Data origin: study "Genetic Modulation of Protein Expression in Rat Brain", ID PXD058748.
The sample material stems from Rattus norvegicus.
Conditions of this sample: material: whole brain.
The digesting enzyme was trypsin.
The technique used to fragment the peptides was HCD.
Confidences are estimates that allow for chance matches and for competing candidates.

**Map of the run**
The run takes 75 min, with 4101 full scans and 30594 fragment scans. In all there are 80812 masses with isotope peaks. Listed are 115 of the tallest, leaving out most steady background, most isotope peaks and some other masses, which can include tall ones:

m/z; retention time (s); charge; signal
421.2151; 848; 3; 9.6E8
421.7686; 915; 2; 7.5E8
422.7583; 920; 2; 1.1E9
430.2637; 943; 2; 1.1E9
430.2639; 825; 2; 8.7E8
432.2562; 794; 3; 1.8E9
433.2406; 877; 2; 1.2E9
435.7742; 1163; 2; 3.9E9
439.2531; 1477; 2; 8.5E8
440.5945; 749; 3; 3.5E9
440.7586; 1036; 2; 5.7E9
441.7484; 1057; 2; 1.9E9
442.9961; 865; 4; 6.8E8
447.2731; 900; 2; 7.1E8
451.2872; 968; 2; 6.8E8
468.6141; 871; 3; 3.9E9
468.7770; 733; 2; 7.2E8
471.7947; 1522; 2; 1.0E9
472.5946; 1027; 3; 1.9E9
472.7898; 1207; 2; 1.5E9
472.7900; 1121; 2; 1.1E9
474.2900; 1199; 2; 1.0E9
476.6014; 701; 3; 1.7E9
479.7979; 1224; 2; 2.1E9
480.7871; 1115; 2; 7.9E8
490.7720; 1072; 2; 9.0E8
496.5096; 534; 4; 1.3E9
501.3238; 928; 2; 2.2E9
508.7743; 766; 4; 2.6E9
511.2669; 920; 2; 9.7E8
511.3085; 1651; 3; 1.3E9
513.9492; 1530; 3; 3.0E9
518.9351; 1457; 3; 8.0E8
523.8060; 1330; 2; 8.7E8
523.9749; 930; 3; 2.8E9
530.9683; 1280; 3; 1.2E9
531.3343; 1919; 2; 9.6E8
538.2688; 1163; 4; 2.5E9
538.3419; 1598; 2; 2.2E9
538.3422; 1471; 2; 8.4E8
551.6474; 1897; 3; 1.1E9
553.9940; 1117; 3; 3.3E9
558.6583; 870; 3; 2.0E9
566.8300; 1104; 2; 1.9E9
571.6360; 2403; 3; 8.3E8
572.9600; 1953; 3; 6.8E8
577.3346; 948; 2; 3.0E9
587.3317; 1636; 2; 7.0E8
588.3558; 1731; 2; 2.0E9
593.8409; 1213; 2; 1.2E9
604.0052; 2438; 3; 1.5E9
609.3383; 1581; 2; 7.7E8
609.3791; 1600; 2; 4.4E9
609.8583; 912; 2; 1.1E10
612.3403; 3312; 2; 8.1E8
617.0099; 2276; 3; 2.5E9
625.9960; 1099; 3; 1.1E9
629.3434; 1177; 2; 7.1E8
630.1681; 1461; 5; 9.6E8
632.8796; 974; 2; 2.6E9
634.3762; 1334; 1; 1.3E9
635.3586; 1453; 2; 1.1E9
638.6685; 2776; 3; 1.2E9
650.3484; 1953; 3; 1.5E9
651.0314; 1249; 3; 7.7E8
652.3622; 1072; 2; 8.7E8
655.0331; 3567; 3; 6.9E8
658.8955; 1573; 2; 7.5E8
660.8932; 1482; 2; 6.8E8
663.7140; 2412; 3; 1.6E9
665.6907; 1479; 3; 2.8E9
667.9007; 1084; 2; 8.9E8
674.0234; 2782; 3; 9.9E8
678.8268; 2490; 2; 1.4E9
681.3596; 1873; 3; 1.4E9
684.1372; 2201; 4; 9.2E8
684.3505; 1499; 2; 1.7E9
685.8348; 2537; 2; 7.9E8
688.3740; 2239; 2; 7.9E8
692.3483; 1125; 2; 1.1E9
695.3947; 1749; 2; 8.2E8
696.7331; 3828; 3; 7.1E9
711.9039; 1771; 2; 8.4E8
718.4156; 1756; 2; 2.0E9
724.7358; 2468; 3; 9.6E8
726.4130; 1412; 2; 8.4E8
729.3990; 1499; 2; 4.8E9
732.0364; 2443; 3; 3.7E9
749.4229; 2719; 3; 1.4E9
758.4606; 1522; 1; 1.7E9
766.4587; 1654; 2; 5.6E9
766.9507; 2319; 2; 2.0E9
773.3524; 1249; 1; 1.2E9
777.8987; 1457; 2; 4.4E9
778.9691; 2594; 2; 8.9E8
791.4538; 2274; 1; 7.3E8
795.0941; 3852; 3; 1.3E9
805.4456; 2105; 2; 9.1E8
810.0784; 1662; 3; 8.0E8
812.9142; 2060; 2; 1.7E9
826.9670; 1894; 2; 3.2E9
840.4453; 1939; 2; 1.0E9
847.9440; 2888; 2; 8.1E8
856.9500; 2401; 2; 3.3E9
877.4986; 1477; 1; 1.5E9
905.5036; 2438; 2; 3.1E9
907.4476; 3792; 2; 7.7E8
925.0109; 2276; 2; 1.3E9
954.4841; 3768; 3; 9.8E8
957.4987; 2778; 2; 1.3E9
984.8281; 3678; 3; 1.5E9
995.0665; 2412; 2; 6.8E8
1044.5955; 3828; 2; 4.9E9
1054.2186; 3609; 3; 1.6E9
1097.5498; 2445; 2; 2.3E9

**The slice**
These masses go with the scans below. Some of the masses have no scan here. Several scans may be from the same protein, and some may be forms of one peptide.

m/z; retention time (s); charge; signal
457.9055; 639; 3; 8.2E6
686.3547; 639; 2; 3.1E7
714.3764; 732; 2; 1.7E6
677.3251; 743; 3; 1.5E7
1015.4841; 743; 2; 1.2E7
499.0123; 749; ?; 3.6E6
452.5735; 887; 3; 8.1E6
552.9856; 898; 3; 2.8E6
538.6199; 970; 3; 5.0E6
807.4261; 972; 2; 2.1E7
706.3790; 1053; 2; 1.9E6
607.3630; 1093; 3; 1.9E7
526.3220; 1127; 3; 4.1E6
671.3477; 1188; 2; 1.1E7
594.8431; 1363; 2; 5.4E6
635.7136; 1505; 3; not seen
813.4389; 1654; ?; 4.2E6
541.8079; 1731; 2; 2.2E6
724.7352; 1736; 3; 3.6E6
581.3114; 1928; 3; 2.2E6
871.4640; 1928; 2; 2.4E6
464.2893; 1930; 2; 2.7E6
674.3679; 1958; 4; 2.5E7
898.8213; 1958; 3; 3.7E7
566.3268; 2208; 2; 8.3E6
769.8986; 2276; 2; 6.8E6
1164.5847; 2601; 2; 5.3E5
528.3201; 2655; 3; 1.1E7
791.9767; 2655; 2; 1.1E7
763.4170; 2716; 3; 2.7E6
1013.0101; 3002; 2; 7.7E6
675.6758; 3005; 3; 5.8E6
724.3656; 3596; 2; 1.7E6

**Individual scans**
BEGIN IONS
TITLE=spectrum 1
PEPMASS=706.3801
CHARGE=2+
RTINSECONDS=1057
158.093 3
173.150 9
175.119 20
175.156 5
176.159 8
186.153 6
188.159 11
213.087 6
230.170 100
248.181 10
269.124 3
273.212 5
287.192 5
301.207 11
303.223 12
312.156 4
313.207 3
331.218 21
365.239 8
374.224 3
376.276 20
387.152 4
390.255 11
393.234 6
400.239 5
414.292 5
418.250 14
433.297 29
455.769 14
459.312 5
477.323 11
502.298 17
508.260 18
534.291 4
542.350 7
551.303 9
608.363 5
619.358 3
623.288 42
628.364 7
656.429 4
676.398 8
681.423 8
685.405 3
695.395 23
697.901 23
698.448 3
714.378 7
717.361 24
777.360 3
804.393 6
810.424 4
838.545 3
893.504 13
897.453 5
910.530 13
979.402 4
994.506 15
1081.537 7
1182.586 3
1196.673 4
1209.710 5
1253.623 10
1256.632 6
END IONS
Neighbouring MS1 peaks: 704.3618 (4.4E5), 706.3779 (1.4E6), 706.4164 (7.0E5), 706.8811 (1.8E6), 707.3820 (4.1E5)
Best hit: [+229.1629]-TSPSDSMTK[+229.1629] (confidence 0.99)
Ions assigned: 376.276 -> y(1), 477.323 -> y(2), 608.363 -> y(3), 695.395 -> y(4), 810.424 -> y(5), 897.453 -> y(6), 994.506 -> y(7), 1081.537 -> y(8), 331.218 -> b(1), 418.250 -> b(2), 717.361 -> b(5), 804.393 -> b(6), 459.312 -> y(2)-18, 400.239 -> b(2)-18, 303.223 -> a(1), 390.255 -> a(2), 387.152 -> internal SPSD, 230.170 -> tag ion

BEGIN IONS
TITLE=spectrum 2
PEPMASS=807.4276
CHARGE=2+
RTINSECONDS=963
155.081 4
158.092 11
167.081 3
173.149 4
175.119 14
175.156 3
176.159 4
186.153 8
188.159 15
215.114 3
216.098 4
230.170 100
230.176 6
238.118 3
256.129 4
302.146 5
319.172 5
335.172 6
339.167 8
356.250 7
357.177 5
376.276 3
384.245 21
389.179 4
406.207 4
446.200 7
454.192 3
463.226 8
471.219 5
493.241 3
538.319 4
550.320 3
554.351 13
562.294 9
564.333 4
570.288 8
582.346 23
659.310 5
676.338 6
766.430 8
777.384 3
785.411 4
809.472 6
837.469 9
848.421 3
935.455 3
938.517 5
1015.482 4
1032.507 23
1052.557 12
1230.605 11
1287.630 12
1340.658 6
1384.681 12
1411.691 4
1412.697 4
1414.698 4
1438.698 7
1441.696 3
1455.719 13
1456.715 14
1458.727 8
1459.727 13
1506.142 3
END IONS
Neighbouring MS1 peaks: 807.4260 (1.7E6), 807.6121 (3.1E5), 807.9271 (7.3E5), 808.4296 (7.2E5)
Best hit: [+229.1629]-PGPTPSATNVGSSGR (confidence 0.99)
Ions assigned: 175.119 -> y(1), 319.172 -> y(3), 406.207 -> y(4), 463.226 -> y(5), 562.294 -> y(6), 676.338 -> y(7), 777.384 -> y(8), 848.421 -> y(9), 935.455 -> y(10), 1032.507 -> y(11), 1230.605 -> y(13), 1287.630 -> y(14), 384.245 -> b(2), 582.346 -> b(4), 766.430 -> b(6), 837.469 -> b(7), 938.517 -> b(8), 1052.557 -> b(9), 158.092 -> y(1)-17, 215.114 -> y(2)-17, 302.146 -> y(3)-17, 389.179 -> y(4)-17, 446.200 -> y(5)-17, 659.310 -> y(7)-17, 1015.482 -> y(11)-17, 564.333 -> b(4)-18, 356.250 -> a(2), 554.351 -> a(4), 809.472 -> a(7), 155.081 -> internal GP, 216.098 -> internal TN, 238.118 -> internal GPT-18, 256.129 -> internal GPT, 357.177 -> internal TPSA, 471.219 -> internal PSATN, 570.288 -> internal PSATNV, 230.170 -> tag ion

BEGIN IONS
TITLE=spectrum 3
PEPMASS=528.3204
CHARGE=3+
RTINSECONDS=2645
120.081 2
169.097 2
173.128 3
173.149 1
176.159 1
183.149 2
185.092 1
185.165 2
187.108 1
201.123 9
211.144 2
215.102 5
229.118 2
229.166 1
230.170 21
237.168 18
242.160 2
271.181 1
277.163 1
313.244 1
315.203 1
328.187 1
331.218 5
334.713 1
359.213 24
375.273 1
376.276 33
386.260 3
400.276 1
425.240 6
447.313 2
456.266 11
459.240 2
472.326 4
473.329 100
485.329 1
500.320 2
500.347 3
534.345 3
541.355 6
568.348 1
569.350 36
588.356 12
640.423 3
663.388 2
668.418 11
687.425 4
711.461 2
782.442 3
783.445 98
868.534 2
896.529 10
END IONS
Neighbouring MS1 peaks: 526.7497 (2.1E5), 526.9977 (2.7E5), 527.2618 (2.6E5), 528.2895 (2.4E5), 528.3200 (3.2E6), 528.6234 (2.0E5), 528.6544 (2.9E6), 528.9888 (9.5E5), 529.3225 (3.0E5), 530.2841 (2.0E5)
Best hit: [+229.1629]-EPLVDIVDPK[+229.1629] (confidence 0.99)
Ions assigned: 376.276 -> y(1), 473.329 -> y(2), 237.168 -> y(2)^2, 588.356 -> y(3), 687.425 -> y(4), 359.213 -> b(1), 456.266 -> b(2), 569.350 -> b(3), 668.418 -> b(4), 783.445 -> b(5), 896.529 -> b(6), 331.218 -> a(1), 541.355 -> a(3), 640.423 -> a(4), 868.534 -> a(6), 183.149 -> internal PL-28, 187.108 -> internal VD-28, 201.123 -> internal DI-28, 211.144 -> internal PL, 215.102 -> internal VD, 229.118 -> internal DI, 328.187 -> internal LVD, 425.240 -> internal PLVD, 230.170 -> tag ion

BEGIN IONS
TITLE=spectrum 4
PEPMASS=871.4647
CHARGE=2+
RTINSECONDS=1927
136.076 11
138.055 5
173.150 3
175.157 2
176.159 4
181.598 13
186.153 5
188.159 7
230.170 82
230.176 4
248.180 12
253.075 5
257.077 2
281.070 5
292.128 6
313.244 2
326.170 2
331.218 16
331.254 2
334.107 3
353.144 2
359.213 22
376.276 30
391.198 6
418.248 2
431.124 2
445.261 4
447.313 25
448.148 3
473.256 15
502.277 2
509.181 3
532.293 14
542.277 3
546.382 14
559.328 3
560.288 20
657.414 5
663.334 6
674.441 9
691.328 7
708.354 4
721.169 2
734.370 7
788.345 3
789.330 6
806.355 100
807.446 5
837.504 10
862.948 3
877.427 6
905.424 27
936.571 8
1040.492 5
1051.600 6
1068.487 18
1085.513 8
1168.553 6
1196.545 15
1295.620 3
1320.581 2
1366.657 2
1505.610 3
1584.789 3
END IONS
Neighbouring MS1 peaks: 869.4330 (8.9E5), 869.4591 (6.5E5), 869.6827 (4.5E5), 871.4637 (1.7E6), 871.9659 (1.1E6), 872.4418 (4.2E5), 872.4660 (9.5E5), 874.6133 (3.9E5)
Best hit: [+229.1629]-ENSMDVYQVAK[+229.1629] (confidence 0.99)
Ions assigned: 376.276 -> y(1), 447.313 -> y(2), 546.382 -> y(3), 674.441 -> y(4), 837.504 -> y(5), 936.571 -> y(6), 1051.600 -> y(7), 359.213 -> b(1), 473.256 -> b(2), 560.288 -> b(3), 691.328 -> b(4), 806.355 -> b(5), 905.424 -> b(6), 1068.487 -> b(7), 1196.545 -> b(8), 1295.620 -> b(9), 1366.657 -> b(10), 657.414 -> y(4)-17, 542.277 -> b(3)-18, 788.345 -> b(5)-18, 789.330 -> b(5)-17, 331.218 -> a(1), 445.261 -> a(2), 532.293 -> a(3), 663.334 -> a(4), 877.427 -> a(6), 1040.492 -> a(7), 1168.553 -> a(8), 862.948 -> precursor-17^2, 292.128 -> internal YQ, 334.107 -> internal SMD, 391.198 -> internal VYQ, 448.148 -> internal NSMD, 136.076 -> Imm-Y, 230.170 -> tag ion

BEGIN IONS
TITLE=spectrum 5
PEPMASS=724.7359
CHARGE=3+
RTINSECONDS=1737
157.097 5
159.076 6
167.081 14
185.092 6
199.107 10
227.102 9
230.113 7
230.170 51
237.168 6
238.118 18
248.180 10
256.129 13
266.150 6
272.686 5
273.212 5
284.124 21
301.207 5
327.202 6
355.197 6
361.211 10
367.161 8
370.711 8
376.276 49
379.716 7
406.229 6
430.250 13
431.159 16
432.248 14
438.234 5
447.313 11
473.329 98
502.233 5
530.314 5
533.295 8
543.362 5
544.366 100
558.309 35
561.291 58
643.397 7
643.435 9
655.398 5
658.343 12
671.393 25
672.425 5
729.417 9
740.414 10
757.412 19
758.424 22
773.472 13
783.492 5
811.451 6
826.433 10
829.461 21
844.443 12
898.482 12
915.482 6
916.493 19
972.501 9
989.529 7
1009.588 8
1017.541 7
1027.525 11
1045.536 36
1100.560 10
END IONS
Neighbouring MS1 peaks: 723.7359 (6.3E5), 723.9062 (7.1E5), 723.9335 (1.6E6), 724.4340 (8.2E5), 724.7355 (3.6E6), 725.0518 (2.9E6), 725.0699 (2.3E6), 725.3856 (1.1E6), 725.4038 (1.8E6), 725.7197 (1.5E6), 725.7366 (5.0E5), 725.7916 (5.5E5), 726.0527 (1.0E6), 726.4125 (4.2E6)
Best hit: [+229.1629]-AEQLSASEPSAVTQAPK[+229.1629] (confidence 0.99)
Ions assigned: 376.276 -> y(1), 473.329 -> y(2), 237.168 -> y(2)^2, 544.366 -> y(3), 272.686 -> y(3)^2, 672.425 -> y(4), 773.472 -> y(5), 301.207 -> b(1), 430.250 -> b(2), 558.309 -> b(3), 671.393 -> b(4), 758.424 -> b(5), 829.461 -> b(6), 916.493 -> b(7), 1045.536 -> b(8), 655.398 -> y(4)-17, 740.414 -> b(5)-18, 811.451 -> b(6)-18, 898.482 -> b(7)-18, 1027.525 -> b(8)-18, 273.212 -> a(1), 530.314 -> a(3), 643.397 -> a(4), 1017.541 -> a(8), 157.097 -> internal PS-28, 159.076 -> internal SA, 167.081 -> internal PS-18, 185.092 -> internal PS, 199.107 -> internal EP-28, 227.102 -> internal EP, 230.113 -> internal TQ, 238.118 -> internal PSA-18, 256.129 -> internal PSA, 355.197 -> internal PSAV, 230.170 -> tag ion

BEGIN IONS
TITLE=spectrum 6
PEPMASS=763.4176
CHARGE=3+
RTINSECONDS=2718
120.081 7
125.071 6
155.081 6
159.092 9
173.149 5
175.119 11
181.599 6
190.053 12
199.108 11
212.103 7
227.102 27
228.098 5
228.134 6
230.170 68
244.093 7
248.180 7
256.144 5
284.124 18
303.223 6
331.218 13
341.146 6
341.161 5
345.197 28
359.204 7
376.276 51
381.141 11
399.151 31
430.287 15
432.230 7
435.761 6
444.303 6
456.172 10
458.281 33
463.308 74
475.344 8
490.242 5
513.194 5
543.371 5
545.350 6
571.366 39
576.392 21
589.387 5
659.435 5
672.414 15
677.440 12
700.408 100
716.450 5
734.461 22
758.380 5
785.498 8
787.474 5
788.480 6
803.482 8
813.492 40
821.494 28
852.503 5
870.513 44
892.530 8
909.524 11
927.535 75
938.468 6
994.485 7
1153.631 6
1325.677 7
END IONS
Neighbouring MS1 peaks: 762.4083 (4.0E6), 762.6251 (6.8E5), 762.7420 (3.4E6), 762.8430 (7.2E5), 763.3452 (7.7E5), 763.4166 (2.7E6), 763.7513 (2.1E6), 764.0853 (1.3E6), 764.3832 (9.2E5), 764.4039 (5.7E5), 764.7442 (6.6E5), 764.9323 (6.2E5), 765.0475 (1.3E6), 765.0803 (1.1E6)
Best hit: [+229.1629]-DILELGGPEGDAASGTISK[+229.1629] (confidence 0.99)
Ions assigned: 376.276 -> y(1), 463.308 -> y(2), 576.392 -> y(3), 677.440 -> y(4), 734.461 -> y(5), 821.494 -> y(6), 892.530 -> y(7), 345.197 -> b(1), 458.281 -> b(2), 571.366 -> b(3), 700.408 -> b(4), 813.492 -> b(5), 870.513 -> b(6), 927.535 -> b(7), 1153.631 -> b(9), 1325.677 -> b(11), 659.435 -> y(4)-18, 716.450 -> y(5)-18, 803.482 -> y(6)-18, 852.503 -> b(6)-18, 909.524 -> b(7)-18, 430.287 -> a(2), 543.371 -> a(3), 672.414 -> a(4), 785.498 -> a(5), 155.081 -> internal GP, 199.108 -> internal PE-28, 212.103 -> internal GGP, 227.102 -> internal PE, 228.134 -> internal LGG, 244.093 -> internal GDA, 284.124 -> internal GPE, 341.146 -> internal GGPE, 399.151 -> internal PEGD, 230.170 -> tag ion

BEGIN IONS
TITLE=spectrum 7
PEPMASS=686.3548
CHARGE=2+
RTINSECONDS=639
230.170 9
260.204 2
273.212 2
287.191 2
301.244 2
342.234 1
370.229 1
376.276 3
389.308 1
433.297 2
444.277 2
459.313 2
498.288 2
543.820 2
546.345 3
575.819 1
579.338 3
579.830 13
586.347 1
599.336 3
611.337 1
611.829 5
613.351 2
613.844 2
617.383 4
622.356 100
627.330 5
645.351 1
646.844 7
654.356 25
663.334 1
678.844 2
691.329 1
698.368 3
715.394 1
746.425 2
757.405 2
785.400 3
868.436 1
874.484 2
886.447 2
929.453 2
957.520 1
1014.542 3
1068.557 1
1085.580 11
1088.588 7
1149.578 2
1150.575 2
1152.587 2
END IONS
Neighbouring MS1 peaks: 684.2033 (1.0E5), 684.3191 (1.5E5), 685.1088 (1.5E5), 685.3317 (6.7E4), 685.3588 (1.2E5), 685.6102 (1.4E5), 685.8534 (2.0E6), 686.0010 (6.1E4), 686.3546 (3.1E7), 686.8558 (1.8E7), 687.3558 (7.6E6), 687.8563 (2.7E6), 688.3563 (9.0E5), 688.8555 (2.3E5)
Best hit: [+229.1629]-GM[+15.9949]QEASM[+15.9949]K[+229.1629] (confidence 0.90)
Ions assigned: 376.276 -> y(1), 287.191 -> b(1), 691.329 -> b(4), 459.313 -> y(2)-64, 546.345 -> y(3)-64, 617.383 -> y(4)-64, 746.425 -> y(5)-64, 874.484 -> y(6)-64, 370.229 -> b(2)-64, 498.288 -> b(3)-64, 627.330 -> b(4)-64, 698.368 -> b(5)-64, 785.400 -> b(6)-64, 663.334 -> a(4), 654.356 -> precursor-64^2, 230.170 -> tag ion

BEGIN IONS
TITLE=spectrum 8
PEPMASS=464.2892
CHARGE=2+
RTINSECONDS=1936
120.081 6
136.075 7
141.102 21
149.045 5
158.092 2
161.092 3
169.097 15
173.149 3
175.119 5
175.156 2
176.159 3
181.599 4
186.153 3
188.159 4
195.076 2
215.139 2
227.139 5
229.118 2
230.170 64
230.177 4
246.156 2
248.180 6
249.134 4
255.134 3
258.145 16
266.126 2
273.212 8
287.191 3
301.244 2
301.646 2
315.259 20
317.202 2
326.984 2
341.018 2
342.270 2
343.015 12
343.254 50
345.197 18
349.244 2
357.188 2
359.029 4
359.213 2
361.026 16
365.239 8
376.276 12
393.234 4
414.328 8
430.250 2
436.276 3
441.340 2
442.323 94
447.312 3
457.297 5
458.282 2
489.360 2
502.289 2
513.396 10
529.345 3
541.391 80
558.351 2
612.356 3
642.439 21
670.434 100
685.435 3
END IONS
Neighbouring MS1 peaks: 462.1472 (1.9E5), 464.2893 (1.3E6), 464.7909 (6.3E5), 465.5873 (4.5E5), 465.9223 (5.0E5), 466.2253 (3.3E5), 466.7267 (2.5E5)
Best hit: [+229.1629]-IVVEPAA (confidence 0.75) / another sequence or form (confidence 0.25)
Ions assigned: 161.092 -> y(2), 258.145 -> y(3), 343.254 -> b(1), 442.323 -> b(2), 541.391 -> b(3), 670.434 -> b(4), 315.259 -> a(1), 414.328 -> a(2), 513.396 -> a(3), 642.439 -> a(4), 141.102 -> internal PA-28, 169.097 -> internal PA, 229.118 -> internal VE, 230.170 -> tag ion

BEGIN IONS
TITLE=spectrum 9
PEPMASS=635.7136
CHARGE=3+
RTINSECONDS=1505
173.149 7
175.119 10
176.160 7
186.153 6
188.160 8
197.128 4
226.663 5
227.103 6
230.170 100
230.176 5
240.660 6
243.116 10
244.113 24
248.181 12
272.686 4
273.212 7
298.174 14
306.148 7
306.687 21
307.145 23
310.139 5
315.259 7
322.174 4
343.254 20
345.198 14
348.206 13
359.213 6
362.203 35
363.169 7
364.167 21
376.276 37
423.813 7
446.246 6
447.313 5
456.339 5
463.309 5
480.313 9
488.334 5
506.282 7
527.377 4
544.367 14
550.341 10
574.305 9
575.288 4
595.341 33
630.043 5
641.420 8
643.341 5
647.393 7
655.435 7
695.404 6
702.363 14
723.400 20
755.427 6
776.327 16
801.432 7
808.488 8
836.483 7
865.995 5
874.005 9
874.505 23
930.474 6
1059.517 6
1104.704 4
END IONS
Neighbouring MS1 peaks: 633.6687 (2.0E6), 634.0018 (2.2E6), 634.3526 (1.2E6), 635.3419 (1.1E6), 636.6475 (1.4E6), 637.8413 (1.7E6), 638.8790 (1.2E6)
Best hit: [+229.1629]-DTQQVEELK[+229.1629]K[+229.1629] (confidence 0.99)
Ions assigned: 376.276 -> y(1), 423.813 -> y(3)^2, 488.334 -> y(4)^2, 1104.704 -> y(5), 345.198 -> b(1), 446.246 -> b(2), 574.305 -> b(3), 702.363 -> b(4), 801.432 -> b(5), 930.474 -> b(6), 1059.517 -> b(7), 630.043 -> precursor-17^3, 230.170 -> tag ion

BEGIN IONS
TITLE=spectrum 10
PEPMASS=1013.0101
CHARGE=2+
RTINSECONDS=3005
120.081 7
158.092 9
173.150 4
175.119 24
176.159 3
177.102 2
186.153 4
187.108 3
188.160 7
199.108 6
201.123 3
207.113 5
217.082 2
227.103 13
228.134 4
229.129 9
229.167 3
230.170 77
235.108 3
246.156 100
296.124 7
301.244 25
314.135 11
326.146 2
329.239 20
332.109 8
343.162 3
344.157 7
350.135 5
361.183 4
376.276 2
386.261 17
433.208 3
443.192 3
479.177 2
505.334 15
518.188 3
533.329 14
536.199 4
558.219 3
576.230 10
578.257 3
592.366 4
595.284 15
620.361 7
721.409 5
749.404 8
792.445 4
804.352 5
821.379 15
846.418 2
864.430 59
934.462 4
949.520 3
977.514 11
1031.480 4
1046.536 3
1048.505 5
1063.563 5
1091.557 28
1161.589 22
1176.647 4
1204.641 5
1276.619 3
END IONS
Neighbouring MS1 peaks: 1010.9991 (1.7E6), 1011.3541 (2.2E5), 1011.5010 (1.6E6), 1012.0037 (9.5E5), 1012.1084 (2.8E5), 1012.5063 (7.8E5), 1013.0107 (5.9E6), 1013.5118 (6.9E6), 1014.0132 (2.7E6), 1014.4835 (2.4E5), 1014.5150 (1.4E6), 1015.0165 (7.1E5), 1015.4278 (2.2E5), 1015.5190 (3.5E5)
Best hit: [+229.1629]-VGFSEDINLPESFDAR (confidence 0.99)
Ions assigned: 175.119 -> y(1), 246.156 -> y(2), 361.183 -> y(3), 595.284 -> y(5), 821.379 -> y(7), 934.462 -> y(8), 1048.505 -> y(9), 1161.589 -> y(10), 1276.619 -> y(11), 329.239 -> b(1), 386.261 -> b(2), 533.329 -> b(3), 620.361 -> b(4), 749.404 -> b(5), 864.430 -> b(6), 977.514 -> b(7), 1091.557 -> b(8), 1204.641 -> b(9), 158.092 -> y(1)-17, 229.129 -> y(2)-17, 344.157 -> y(3)-17, 578.257 -> y(5)-17, 804.352 -> y(7)-17, 1031.480 -> y(9)-17, 846.418 -> b(6)-18, 301.244 -> a(1), 505.334 -> a(3), 592.366 -> a(4), 721.409 -> a(5), 949.520 -> a(7), 1063.563 -> a(8), 1176.647 -> a(9), 199.108 -> internal PE-28, 207.113 -> internal FS-28, 217.082 -> internal SE, 227.103 -> internal PE, 228.134 -> internal IN, 235.108 -> internal FS, 296.124 -> internal PES-18, 314.135 -> internal PES, 332.109 -> internal SED, 343.162 -> internal DIN, 350.135 -> internal SFD, 479.177 -> internal FSED, 576.230 -> internal PESFD, 120.081 -> Imm-F, 230.170 -> tag ion

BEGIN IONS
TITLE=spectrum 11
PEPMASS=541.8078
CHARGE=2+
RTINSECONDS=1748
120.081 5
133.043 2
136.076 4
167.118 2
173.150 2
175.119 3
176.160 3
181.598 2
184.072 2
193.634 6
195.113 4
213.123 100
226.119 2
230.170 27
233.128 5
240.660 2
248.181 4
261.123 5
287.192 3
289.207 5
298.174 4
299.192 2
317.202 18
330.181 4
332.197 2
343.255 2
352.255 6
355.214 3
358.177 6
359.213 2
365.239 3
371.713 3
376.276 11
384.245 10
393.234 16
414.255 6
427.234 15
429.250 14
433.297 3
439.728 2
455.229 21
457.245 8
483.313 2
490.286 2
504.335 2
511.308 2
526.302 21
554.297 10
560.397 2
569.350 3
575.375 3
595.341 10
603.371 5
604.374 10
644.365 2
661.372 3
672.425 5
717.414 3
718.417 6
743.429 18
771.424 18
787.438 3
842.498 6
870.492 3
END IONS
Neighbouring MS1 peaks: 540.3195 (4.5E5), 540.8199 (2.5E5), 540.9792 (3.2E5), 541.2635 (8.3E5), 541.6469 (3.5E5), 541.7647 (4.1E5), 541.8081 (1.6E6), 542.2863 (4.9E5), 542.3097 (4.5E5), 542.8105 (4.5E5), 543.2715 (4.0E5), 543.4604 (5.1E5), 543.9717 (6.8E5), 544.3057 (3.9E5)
Best hit: [+229.1629]-SPPPYVPP (confidence 0.95)
Ions assigned: 213.123 -> y(2), 317.202 -> b(1), 414.255 -> b(2), 511.308 -> b(3), 771.424 -> b(5), 870.492 -> b(6), 195.113 -> y(2)-18, 457.245 -> y(4)-18, 289.207 -> a(1), 483.313 -> a(3), 743.429 -> a(5), 842.498 -> a(6), 358.177 -> internal PPY, 455.229 -> internal PPPY, 554.297 -> internal PPPYV, 136.076 -> Imm-Y, 230.170 -> tag ion

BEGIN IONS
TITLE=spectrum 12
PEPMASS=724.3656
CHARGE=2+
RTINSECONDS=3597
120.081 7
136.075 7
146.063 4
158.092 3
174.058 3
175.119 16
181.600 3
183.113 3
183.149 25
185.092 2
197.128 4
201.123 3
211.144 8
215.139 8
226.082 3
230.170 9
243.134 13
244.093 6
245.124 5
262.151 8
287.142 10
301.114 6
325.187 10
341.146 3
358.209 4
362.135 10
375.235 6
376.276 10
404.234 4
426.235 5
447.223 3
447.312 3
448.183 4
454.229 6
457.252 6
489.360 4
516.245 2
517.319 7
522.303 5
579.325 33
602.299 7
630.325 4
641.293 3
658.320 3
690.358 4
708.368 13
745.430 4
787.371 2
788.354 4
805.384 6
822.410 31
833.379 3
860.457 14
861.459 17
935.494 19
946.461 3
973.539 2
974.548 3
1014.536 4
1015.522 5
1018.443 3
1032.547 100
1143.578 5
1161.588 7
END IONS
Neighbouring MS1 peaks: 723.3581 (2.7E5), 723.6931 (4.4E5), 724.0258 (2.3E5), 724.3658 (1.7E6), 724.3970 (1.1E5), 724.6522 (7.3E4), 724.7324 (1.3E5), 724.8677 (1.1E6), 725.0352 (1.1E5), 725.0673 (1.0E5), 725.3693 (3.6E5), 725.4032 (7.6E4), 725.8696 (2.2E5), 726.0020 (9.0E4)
Best hit: [+42.0106]-MLEPLNEGFLSR (confidence 0.99)
Ions assigned: 175.119 -> y(1), 262.151 -> y(2), 375.235 -> y(3), 522.303 -> y(4), 579.325 -> y(5), 708.368 -> y(6), 822.410 -> y(7), 935.494 -> y(8), 1032.547 -> y(9), 1161.588 -> y(10), 174.058 -> b(1), 287.142 -> b(2), 158.092 -> y(1)-17, 245.124 -> y(2)-17, 358.209 -> y(3)-17, 690.358 -> y(6)-18, 805.384 -> y(7)-17, 1014.536 -> y(9)-18, 1015.522 -> y(9)-17, 1143.578 -> y(10)-18, 146.063 -> a(1), 183.113 -> internal LS-18, 183.149 -> internal PL-28, 201.123 -> internal LS, 211.144 -> internal PL, 215.139 -> internal LE-28, 226.082 -> internal NE-18, 243.134 -> internal LE, 244.093 -> internal NE, 301.114 -> internal NEG, 325.187 -> internal PLN, 447.223 -> internal EGFL, 448.183 -> internal NEGF, 454.229 -> internal EPLN, 658.320 -> internal PLNEGF, 120.081 -> Imm-F
Looks chimeric with: [+229.1629]-SSLLDDLLTESEDM[+15.9949]AQR/3 at m/z 723.36, with 404.234 -> b(2), 517.319 -> b(3), 745.430 -> b(5), 860.457 -> b(6), 973.539 -> b(7)

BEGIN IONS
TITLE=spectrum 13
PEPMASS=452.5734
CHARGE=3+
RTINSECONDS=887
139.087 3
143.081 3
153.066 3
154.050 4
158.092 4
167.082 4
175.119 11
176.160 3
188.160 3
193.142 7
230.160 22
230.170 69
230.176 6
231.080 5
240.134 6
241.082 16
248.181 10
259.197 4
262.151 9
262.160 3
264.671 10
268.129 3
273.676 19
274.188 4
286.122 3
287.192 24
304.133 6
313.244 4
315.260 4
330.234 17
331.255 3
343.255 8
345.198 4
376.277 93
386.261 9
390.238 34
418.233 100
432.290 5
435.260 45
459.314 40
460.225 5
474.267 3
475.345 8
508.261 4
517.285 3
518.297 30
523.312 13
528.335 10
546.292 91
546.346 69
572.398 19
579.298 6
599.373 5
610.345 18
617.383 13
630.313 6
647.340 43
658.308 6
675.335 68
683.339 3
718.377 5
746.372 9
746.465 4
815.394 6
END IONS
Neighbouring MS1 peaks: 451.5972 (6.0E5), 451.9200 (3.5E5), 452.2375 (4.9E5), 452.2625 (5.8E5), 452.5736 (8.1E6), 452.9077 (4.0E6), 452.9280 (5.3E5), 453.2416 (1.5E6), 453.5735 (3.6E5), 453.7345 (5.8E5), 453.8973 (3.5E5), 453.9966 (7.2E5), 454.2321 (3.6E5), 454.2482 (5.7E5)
Compared with scan 7, the neutral mass is about 16.00 Da lighter. Recurring here: that scan's b(1) and y(1). Shifted by that mass: that scan's b(4) to 675.335.
Best hit: [+229.1629]-GMQEASM[+15.9949]K[+229.1629] (confidence 0.99)
Ions assigned: 376.277 -> y(1), 523.312 -> y(2), 262.160 -> y(2)^2, 610.345 -> y(3), 287.192 -> b(1), 418.233 -> b(2), 546.292 -> b(3), 675.335 -> b(4), 746.372 -> b(5), 459.314 -> y(2)-64, 230.160 -> y(2)-64^2, 546.346 -> y(3)-64, 617.383 -> y(4)-64, 658.308 -> b(4)-17, 815.394 -> b(6)-18, 259.197 -> a(1), 390.238 -> a(2), 518.297 -> a(3), 647.340 -> a(4), 718.377 -> a(5), 230.170 -> tag ion

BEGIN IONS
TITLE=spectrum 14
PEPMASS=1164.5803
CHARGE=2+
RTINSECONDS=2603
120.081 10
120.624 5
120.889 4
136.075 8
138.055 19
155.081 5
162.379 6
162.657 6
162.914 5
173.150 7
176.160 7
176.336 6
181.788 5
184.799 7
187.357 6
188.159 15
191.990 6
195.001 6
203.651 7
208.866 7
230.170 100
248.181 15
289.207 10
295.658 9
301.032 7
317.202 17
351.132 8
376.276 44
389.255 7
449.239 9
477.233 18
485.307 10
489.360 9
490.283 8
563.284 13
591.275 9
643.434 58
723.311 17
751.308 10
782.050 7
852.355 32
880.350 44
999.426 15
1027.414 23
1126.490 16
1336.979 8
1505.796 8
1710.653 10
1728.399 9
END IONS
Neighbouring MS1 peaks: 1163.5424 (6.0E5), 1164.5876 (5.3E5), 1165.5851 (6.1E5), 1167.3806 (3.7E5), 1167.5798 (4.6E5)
Best hit: [+229.1629]-SC[+57.0215]NC[+57.0215]EFVTEDLTPGLK[+229.1629] (confidence 0.95)
Ions assigned: 376.276 -> y(1), 489.360 -> y(2), 643.434 -> y(4), 317.202 -> b(1), 477.233 -> b(2), 591.275 -> b(3), 751.308 -> b(4), 880.350 -> b(5), 1027.414 -> b(6), 1126.490 -> b(7), 289.207 -> a(1), 449.239 -> a(2), 563.284 -> a(3), 723.311 -> a(4), 852.355 -> a(5), 999.426 -> a(6), 155.081 -> internal PG, 120.081 -> Imm-F, 230.170 -> tag ion

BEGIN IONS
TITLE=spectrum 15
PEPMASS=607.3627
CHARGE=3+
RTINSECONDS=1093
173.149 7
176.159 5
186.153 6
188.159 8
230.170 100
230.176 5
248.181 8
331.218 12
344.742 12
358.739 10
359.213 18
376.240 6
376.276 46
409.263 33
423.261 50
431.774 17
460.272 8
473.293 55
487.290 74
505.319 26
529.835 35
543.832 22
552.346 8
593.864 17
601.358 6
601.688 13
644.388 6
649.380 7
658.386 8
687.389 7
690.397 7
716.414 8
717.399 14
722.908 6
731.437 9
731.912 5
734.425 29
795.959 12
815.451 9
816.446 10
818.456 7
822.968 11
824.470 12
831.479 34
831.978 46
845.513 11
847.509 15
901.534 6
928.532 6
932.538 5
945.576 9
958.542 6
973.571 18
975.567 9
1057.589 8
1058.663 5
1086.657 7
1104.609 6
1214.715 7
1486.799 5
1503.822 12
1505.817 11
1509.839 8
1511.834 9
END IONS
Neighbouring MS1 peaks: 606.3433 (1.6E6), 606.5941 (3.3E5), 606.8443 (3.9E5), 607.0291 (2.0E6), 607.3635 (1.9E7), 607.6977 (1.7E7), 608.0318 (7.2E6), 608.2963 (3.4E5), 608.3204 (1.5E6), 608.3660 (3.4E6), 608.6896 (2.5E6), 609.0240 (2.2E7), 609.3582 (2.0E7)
Best hit: [+229.1629]-EK[+229.1629]EQLQTEK[+229.1629] (confidence 0.99)
Ions assigned: 376.276 -> y(1), 505.319 -> y(2), 734.425 -> y(4), 847.509 -> y(5), 975.567 -> y(6), 1104.609 -> y(7), 731.437 -> y(8)^2, 359.213 -> b(1), 358.739 -> b(2)^2, 845.513 -> b(3), 423.261 -> b(3)^2, 973.571 -> b(4), 487.290 -> b(4)^2, 1086.657 -> b(5), 543.832 -> b(5)^2, 1214.715 -> b(6), 658.386 -> b(7)^2, 722.908 -> b(8)^2, 716.414 -> y(4)-18, 717.399 -> y(4)-17, 958.542 -> y(6)-17, 649.380 -> b(7)-18^2, 331.218 -> a(1), 945.576 -> a(4), 1058.663 -> a(5), 601.358 -> precursor-18^3, 601.688 -> precursor-17^3, 230.170 -> tag ion

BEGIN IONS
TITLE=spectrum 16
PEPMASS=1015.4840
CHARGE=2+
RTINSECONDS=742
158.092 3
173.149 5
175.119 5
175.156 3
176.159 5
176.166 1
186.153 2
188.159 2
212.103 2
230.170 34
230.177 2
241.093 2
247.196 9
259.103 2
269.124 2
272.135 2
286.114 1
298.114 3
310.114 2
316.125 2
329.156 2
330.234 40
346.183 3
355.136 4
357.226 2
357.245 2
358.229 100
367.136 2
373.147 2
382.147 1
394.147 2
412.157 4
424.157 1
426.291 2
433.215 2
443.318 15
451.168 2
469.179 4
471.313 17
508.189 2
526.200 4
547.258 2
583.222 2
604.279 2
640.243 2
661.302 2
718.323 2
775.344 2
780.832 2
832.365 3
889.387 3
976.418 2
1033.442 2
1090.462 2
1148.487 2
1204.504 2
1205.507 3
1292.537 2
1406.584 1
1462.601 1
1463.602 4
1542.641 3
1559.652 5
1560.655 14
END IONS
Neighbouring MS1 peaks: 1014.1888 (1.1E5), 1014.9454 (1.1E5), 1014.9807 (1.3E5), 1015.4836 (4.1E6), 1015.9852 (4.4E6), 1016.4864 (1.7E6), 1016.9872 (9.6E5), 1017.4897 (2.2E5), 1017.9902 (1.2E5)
Best hit: [+229.1629]-QIPGGGSGGGGSGGGGGGGGSGGGR (confidence 0.99)
Ions assigned: 175.119 -> y(1), 346.183 -> y(4), 433.215 -> y(5), 547.258 -> y(7), 604.279 -> y(8), 661.302 -> y(9), 718.323 -> y(10), 775.344 -> y(11), 832.365 -> y(12), 889.387 -> y(13), 976.418 -> y(14), 1033.442 -> y(15), 1090.462 -> y(16), 1204.504 -> y(18), 1462.601 -> y(22), 1559.652 -> y(23), 358.229 -> b(1), 471.313 -> b(2), 158.092 -> y(1)-17, 272.135 -> y(3)-17, 329.156 -> y(4)-17, 330.234 -> a(1), 443.318 -> a(2), 212.103 -> internal PGG, 259.103 -> internal GGGS, 269.124 -> internal PGGG, 230.170 -> tag ion, 1205.507 -> y(18)+i

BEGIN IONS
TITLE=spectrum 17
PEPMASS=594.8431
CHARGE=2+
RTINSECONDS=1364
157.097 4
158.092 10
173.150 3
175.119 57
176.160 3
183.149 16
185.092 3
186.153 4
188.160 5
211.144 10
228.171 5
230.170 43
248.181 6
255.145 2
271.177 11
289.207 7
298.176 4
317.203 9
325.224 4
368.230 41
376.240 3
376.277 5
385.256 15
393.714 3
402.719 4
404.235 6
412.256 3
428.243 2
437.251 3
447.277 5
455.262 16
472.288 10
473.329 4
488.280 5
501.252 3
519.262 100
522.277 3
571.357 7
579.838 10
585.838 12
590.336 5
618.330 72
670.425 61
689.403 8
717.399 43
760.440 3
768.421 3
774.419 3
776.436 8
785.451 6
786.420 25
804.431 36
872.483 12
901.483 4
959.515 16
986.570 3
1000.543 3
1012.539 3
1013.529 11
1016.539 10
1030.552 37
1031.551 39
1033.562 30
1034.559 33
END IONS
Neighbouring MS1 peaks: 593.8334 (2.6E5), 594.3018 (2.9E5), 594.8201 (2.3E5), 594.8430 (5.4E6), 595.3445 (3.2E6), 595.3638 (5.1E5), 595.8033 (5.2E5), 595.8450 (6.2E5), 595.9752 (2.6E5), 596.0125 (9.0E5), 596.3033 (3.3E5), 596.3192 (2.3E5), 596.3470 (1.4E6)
Best hit: [+229.1629]-SSDVVSPLR (confidence 0.99)
Ions assigned: 175.119 -> y(1), 385.256 -> y(3), 472.288 -> y(4), 571.357 -> y(5), 670.425 -> y(6), 785.451 -> y(7), 872.483 -> y(8), 317.203 -> b(1), 404.235 -> b(2), 519.262 -> b(3), 618.330 -> b(4), 717.399 -> b(5), 804.431 -> b(6), 901.483 -> b(7), 158.092 -> y(1)-17, 271.177 -> y(2)-17, 368.230 -> y(3)-17, 455.262 -> y(4)-17, 768.421 -> y(7)-17, 501.252 -> b(3)-18, 786.420 -> b(6)-18, 289.207 -> a(1), 376.240 -> a(2), 590.336 -> a(4), 689.403 -> a(5), 776.436 -> a(6), 585.838 -> precursor-18^2, 157.097 -> internal SP-28, 183.149 -> internal PL-28, 185.092 -> internal SP, 211.144 -> internal PL, 298.176 -> internal SPL, 230.170 -> tag ion

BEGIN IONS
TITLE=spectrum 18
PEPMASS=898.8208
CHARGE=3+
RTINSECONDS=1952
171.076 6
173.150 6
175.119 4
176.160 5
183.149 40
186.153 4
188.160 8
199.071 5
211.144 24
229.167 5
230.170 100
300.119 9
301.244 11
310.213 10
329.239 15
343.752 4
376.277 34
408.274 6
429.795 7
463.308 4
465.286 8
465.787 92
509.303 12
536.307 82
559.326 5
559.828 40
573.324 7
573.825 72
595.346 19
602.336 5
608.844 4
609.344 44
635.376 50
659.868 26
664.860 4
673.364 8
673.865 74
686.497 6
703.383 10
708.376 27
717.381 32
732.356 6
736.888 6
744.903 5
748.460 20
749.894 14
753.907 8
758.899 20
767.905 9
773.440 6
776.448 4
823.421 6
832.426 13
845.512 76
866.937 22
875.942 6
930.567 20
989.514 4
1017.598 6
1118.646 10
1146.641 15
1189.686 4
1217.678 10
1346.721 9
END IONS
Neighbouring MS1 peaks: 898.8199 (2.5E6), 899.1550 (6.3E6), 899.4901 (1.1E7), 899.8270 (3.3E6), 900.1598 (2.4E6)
Best hit: [+229.1629]-VK[+229.1629]EDSEAESTESVPLVC[+57.0215]K[+229.1629] (confidence 0.99)
Ions assigned: 376.277 -> y(1), 536.307 -> y(2), 635.376 -> y(3), 748.460 -> y(4), 845.512 -> y(5), 329.239 -> b(1), 686.497 -> b(2), 343.752 -> b(2)^2, 408.274 -> b(3)^2, 930.567 -> b(4), 465.787 -> b(4)^2, 1017.598 -> b(5), 509.303 -> b(5)^2, 1146.641 -> b(6), 573.825 -> b(6)^2, 1217.678 -> b(7), 609.344 -> b(7)^2, 1346.721 -> b(8), 673.865 -> b(8)^2, 717.381 -> b(9)^2, 767.905 -> b(10)^2, 832.426 -> b(11)^2, 875.942 -> b(12)^2, 664.860 -> b(8)-18^2, 708.376 -> b(9)-18^2, 758.899 -> b(10)-18^2, 823.421 -> b(11)-18^2, 866.937 -> b(12)-18^2, 301.244 -> a(1), 1118.646 -> a(6), 1189.686 -> a(7), 183.149 -> internal PL-28, 211.144 -> internal PL, 310.213 -> internal VPL, 602.336 -> internal K[+229.1629]ED, 230.170 -> tag ion

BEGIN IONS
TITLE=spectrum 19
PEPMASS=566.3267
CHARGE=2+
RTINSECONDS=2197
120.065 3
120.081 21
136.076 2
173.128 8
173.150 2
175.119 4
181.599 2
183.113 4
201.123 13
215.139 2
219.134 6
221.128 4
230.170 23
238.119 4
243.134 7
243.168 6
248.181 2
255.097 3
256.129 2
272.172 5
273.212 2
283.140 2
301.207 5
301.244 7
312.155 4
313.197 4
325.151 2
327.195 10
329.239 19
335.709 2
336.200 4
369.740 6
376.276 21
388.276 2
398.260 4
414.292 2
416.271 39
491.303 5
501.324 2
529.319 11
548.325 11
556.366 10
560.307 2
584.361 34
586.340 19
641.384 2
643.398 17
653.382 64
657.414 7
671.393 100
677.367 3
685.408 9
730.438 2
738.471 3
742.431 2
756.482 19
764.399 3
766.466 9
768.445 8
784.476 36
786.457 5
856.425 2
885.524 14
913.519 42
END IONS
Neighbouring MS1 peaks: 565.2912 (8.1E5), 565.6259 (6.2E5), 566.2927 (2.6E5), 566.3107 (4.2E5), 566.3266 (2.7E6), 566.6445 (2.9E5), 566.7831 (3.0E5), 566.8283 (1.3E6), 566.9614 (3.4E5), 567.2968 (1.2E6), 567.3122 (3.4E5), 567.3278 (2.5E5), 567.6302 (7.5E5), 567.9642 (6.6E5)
Best hit: [+229.1629]-VSPASLEVT (confidence 0.99)
Ions assigned: 120.065 -> y(1), 219.134 -> y(2), 329.239 -> b(1), 416.271 -> b(2), 584.361 -> b(4), 671.393 -> b(5), 784.476 -> b(6), 913.519 -> b(7), 201.123 -> y(2)-18, 398.260 -> b(2)-18, 653.382 -> b(5)-18, 766.466 -> b(6)-18, 301.244 -> a(1), 388.276 -> a(2), 556.366 -> a(4), 643.398 -> a(5), 756.482 -> a(6), 885.524 -> a(7), 215.139 -> internal LE-28, 238.119 -> internal SPA-18, 243.134 -> internal LE, 256.129 -> internal SPA, 230.170 -> tag ion
Looks chimeric with: [+229.1629]-AIDGVTFSEGDK[+229.1629]/3 at m/z 566.31, with 376.276 -> y(1), 414.292 -> b(2), 491.303 -> y(2), 529.319 -> b(3), 548.325 -> y(3), 586.340 -> b(4), 677.367 -> y(4), 685.408 -> b(5), 764.399 -> y(5), 786.457 -> b(6)

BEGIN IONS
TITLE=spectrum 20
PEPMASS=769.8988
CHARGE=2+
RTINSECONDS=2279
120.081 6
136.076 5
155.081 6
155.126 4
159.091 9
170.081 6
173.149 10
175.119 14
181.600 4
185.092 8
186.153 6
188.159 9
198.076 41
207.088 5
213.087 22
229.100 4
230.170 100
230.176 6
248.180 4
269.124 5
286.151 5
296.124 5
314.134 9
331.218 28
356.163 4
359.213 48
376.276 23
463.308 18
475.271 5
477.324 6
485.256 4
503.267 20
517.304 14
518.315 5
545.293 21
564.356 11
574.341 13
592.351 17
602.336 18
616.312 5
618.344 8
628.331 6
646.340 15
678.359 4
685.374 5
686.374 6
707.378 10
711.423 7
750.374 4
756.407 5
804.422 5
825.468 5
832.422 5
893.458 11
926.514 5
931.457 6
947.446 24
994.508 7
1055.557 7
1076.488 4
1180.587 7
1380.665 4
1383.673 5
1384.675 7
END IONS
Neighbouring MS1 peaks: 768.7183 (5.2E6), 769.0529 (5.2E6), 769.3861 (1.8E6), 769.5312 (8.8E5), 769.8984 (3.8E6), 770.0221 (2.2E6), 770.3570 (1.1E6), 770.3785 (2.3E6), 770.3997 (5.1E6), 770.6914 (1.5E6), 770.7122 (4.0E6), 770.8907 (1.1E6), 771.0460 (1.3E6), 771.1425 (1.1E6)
Best hit: [+229.1629]-EWTWDESK[+229.1629] (confidence 0.99)
Ions assigned: 376.276 -> y(1), 463.308 -> y(2), 592.351 -> y(3), 707.378 -> y(4), 893.458 -> y(5), 994.508 -> y(6), 1180.587 -> y(7), 359.213 -> b(1), 545.293 -> b(2), 646.340 -> b(3), 832.422 -> b(4), 947.446 -> b(5), 1076.488 -> b(6), 574.341 -> y(3)-18, 628.331 -> b(3)-18, 331.218 -> a(1), 618.344 -> a(3), 804.422 -> a(4), 159.091 -> Imm-W, 230.170 -> tag ion

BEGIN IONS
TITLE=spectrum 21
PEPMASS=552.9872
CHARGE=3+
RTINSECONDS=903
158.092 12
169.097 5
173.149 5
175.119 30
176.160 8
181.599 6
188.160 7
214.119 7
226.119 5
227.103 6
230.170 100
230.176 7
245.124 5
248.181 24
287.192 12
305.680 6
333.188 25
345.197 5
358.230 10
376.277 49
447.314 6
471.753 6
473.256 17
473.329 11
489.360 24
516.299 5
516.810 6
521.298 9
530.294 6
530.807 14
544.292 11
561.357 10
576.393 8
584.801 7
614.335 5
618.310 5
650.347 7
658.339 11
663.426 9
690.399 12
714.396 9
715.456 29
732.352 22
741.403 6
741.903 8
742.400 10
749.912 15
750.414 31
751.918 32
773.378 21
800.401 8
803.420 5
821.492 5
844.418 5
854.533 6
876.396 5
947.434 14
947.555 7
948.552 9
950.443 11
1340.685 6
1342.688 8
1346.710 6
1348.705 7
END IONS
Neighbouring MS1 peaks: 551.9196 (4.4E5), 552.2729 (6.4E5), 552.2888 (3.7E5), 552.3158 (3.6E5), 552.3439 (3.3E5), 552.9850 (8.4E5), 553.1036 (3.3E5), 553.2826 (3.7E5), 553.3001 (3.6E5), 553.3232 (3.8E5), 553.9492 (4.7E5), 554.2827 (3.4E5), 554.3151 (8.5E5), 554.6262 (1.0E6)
Best hit: [+229.1629]-GGEANQRPELK[+229.1629] (confidence 0.99)
Ions assigned: 376.277 -> y(1), 489.360 -> y(2), 715.456 -> y(4), 358.230 -> y(4)^2, 287.192 -> b(1), 473.256 -> b(3), 544.292 -> b(4), 658.339 -> b(5), 471.753 -> b(7)^2, 584.801 -> b(9)^2, 854.533 -> y(5)-17, 516.299 -> a(4), 230.170 -> tag ion

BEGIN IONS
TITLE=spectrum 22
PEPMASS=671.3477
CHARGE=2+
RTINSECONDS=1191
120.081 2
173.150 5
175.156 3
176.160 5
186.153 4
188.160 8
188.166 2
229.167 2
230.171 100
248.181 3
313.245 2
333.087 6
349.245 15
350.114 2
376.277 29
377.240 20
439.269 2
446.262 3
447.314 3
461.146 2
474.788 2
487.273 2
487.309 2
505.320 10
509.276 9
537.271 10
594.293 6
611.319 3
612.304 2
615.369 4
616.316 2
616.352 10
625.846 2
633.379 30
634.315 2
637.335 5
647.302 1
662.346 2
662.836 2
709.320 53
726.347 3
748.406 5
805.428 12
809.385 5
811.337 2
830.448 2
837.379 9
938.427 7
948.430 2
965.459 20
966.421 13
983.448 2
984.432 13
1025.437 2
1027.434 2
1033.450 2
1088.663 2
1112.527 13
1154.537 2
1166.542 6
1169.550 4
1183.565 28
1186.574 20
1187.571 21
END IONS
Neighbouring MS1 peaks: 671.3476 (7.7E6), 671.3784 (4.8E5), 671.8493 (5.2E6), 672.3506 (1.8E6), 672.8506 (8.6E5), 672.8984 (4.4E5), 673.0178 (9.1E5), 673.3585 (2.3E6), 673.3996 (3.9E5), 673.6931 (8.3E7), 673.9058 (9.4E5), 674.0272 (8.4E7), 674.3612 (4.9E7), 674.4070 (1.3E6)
Best hit: [+229.1629]-FC[+57.0215]GDQEK[+229.1629] (confidence 0.99)
Ions assigned: 376.277 -> y(1), 505.320 -> y(2), 633.379 -> y(3), 748.406 -> y(4), 805.428 -> y(5), 965.459 -> y(6), 377.240 -> b(1), 537.271 -> b(2), 594.293 -> b(3), 709.320 -> b(4), 837.379 -> b(5), 966.421 -> b(6), 487.309 -> y(2)-18, 615.369 -> y(3)-18, 616.352 -> y(3)-17, 948.430 -> y(6)-17, 349.245 -> a(1), 509.276 -> a(2), 809.385 -> a(5), 938.427 -> a(6), 662.346 -> precursor-18^2, 662.836 -> precursor-17^2, 333.087 -> internal C[+57.0215]GD, 461.146 -> internal C[+57.0215]GDQ, 120.081 -> Imm-F, 230.171 -> tag ion

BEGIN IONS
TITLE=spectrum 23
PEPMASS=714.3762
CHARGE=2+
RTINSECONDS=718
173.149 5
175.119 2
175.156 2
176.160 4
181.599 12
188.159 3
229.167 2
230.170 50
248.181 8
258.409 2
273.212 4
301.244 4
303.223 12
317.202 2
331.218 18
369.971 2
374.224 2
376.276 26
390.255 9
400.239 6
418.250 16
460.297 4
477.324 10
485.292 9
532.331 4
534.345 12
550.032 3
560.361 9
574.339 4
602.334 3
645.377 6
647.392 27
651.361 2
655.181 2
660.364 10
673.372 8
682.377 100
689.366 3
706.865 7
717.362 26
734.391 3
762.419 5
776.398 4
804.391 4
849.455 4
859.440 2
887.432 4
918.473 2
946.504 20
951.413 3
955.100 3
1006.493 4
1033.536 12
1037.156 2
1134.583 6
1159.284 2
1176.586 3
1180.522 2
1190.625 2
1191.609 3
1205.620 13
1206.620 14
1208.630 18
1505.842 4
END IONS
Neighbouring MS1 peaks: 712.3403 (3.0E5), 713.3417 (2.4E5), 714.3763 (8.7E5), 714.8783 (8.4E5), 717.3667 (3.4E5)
Compared with scan 1, the neutral mass is about 15.99 Da heavier. The peaks in common include scan 1's b(1), b(2), b(5), b(6), y(1) and y(2).
Best hit: [+229.1629]-TSPSDSM[+15.9949]TK[+229.1629] (confidence 0.99)
Ions assigned: 376.276 -> y(1), 477.324 -> y(2), 331.218 -> b(1), 418.250 -> b(2), 602.334 -> b(4), 717.362 -> b(5), 804.391 -> b(6), 460.297 -> y(2)-17, 560.361 -> y(3)-64, 647.392 -> y(4)-64, 762.419 -> y(5)-64, 849.455 -> y(6)-64, 946.504 -> y(7)-64, 1033.536 -> y(8)-64, 400.239 -> b(2)-18, 887.432 -> b(7)-64, 303.223 -> a(1), 390.255 -> a(2), 574.339 -> a(4), 689.366 -> a(5), 776.398 -> a(6), 682.377 -> precursor-64^2, 230.170 -> tag ion

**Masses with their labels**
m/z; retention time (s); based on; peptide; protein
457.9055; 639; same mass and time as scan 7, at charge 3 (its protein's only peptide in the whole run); [+229.1629]-GM[+15.9949]QEASM[+15.9949]K[+229.1629]; Amph (rests on one peptide)
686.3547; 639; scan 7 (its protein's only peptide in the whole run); [+229.1629]-GM[+15.9949]QEASM[+15.9949]K[+229.1629]; Amph (rests on one peptide)
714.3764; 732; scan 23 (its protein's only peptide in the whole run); [+229.1629]-TSPSDSM[+15.9949]TK[+229.1629]; Rab3gap1 (rests on one peptide)
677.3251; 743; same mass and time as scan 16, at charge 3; [+229.1629]-QIPGGGSGGGGSGGGGGGGGSGGGR; Srp68
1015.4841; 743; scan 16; [+229.1629]-QIPGGGSGGGGSGGGGGGGGSGGGR; Srp68
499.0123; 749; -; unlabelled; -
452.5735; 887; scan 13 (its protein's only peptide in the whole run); [+229.1629]-GMQEASM[+15.9949]K[+229.1629]; Amph (rests on one peptide)
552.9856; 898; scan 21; [+229.1629]-GGEANQRPELK[+229.1629]; Dag1
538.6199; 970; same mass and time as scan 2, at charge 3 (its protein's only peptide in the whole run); [+229.1629]-PGPTPSATNVGSSGR; Sec61b (rests on one peptide)
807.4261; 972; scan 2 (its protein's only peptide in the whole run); [+229.1629]-PGPTPSATNVGSSGR; Sec61b (rests on one peptide)
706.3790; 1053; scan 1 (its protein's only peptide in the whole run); [+229.1629]-TSPSDSMTK[+229.1629]; Rab3gap1 (rests on one peptide)
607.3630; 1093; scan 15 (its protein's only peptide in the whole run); [+229.1629]-EK[+229.1629]EQLQTEK[+229.1629]; Calcoco1 (rests on one peptide)
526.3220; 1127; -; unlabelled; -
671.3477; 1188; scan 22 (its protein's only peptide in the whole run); [+229.1629]-FC[+57.0215]GDQEK[+229.1629]; Pofut2 (rests on one peptide)
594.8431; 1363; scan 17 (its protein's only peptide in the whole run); [+229.1629]-SSDVVSPLR; Ltn1 (rests on one peptide)
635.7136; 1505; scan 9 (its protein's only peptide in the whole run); [+229.1629]-DTQQVEELK[+229.1629]K[+229.1629]; Cgn (rests on one peptide)
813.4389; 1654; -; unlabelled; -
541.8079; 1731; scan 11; [+229.1629]-SPPPYVPP; Dag1
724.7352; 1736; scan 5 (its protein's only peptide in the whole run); [+229.1629]-AEQLSASEPSAVTQAPK[+229.1629]; Parg (rests on one peptide)
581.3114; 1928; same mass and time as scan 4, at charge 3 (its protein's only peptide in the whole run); [+229.1629]-ENSMDVYQVAK[+229.1629]; Ptprz1 (rests on one peptide)
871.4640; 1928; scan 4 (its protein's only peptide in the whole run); [+229.1629]-ENSMDVYQVAK[+229.1629]; Ptprz1 (rests on one peptide)
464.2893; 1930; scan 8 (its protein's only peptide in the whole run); [+229.1629]-IVVEPAA (uncertain); Mettl22, if the peptide is right (rests on one peptide)
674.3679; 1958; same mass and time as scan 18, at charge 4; [+229.1629]-VK[+229.1629]EDSEAESTESVPLVC[+57.0215]K[+229.1629]; Gpr158
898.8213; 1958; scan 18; [+229.1629]-VK[+229.1629]EDSEAESTESVPLVC[+57.0215]K[+229.1629]; Gpr158
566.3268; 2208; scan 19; [+229.1629]-VSPASLEVT; Syt17
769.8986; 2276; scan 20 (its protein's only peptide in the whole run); [+229.1629]-EWTWDESK[+229.1629]; Nos1ap (rests on one peptide)
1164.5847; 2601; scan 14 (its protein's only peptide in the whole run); [+229.1629]-SC[+57.0215]NC[+57.0215]EFVTEDLTPGLK[+229.1629]; Kcnq2 (rests on one peptide)
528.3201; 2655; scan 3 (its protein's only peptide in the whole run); [+229.1629]-EPLVDIVDPK[+229.1629]; Prmt8 (rests on one peptide)
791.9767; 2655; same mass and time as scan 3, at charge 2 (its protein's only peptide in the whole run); [+229.1629]-EPLVDIVDPK[+229.1629]; Prmt8 (rests on one peptide)
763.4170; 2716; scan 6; [+229.1629]-DILELGGPEGDAASGTISK[+229.1629]; Dmap1
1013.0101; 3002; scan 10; [+229.1629]-VGFSEDINLPESFDAR; Ctsb
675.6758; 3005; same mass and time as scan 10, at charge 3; [+229.1629]-VGFSEDINLPESFDAR; Ctsb
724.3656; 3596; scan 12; [+42.0106]-MLEPLNEGFLSR; Syt17

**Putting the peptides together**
- Scans 11 and 21: 2 peptides of Dystroglycan 1 (Dag1, F1M8K0). These scans cover residues 488-498 and 886-893 of its 893 residues.
- Scans 12 and 19: 2 peptides of Synaptotagmin-17 (Syt17, A0ABK0LIG7). These scans cover residues 1-12 and 462-470 of its 470 residues.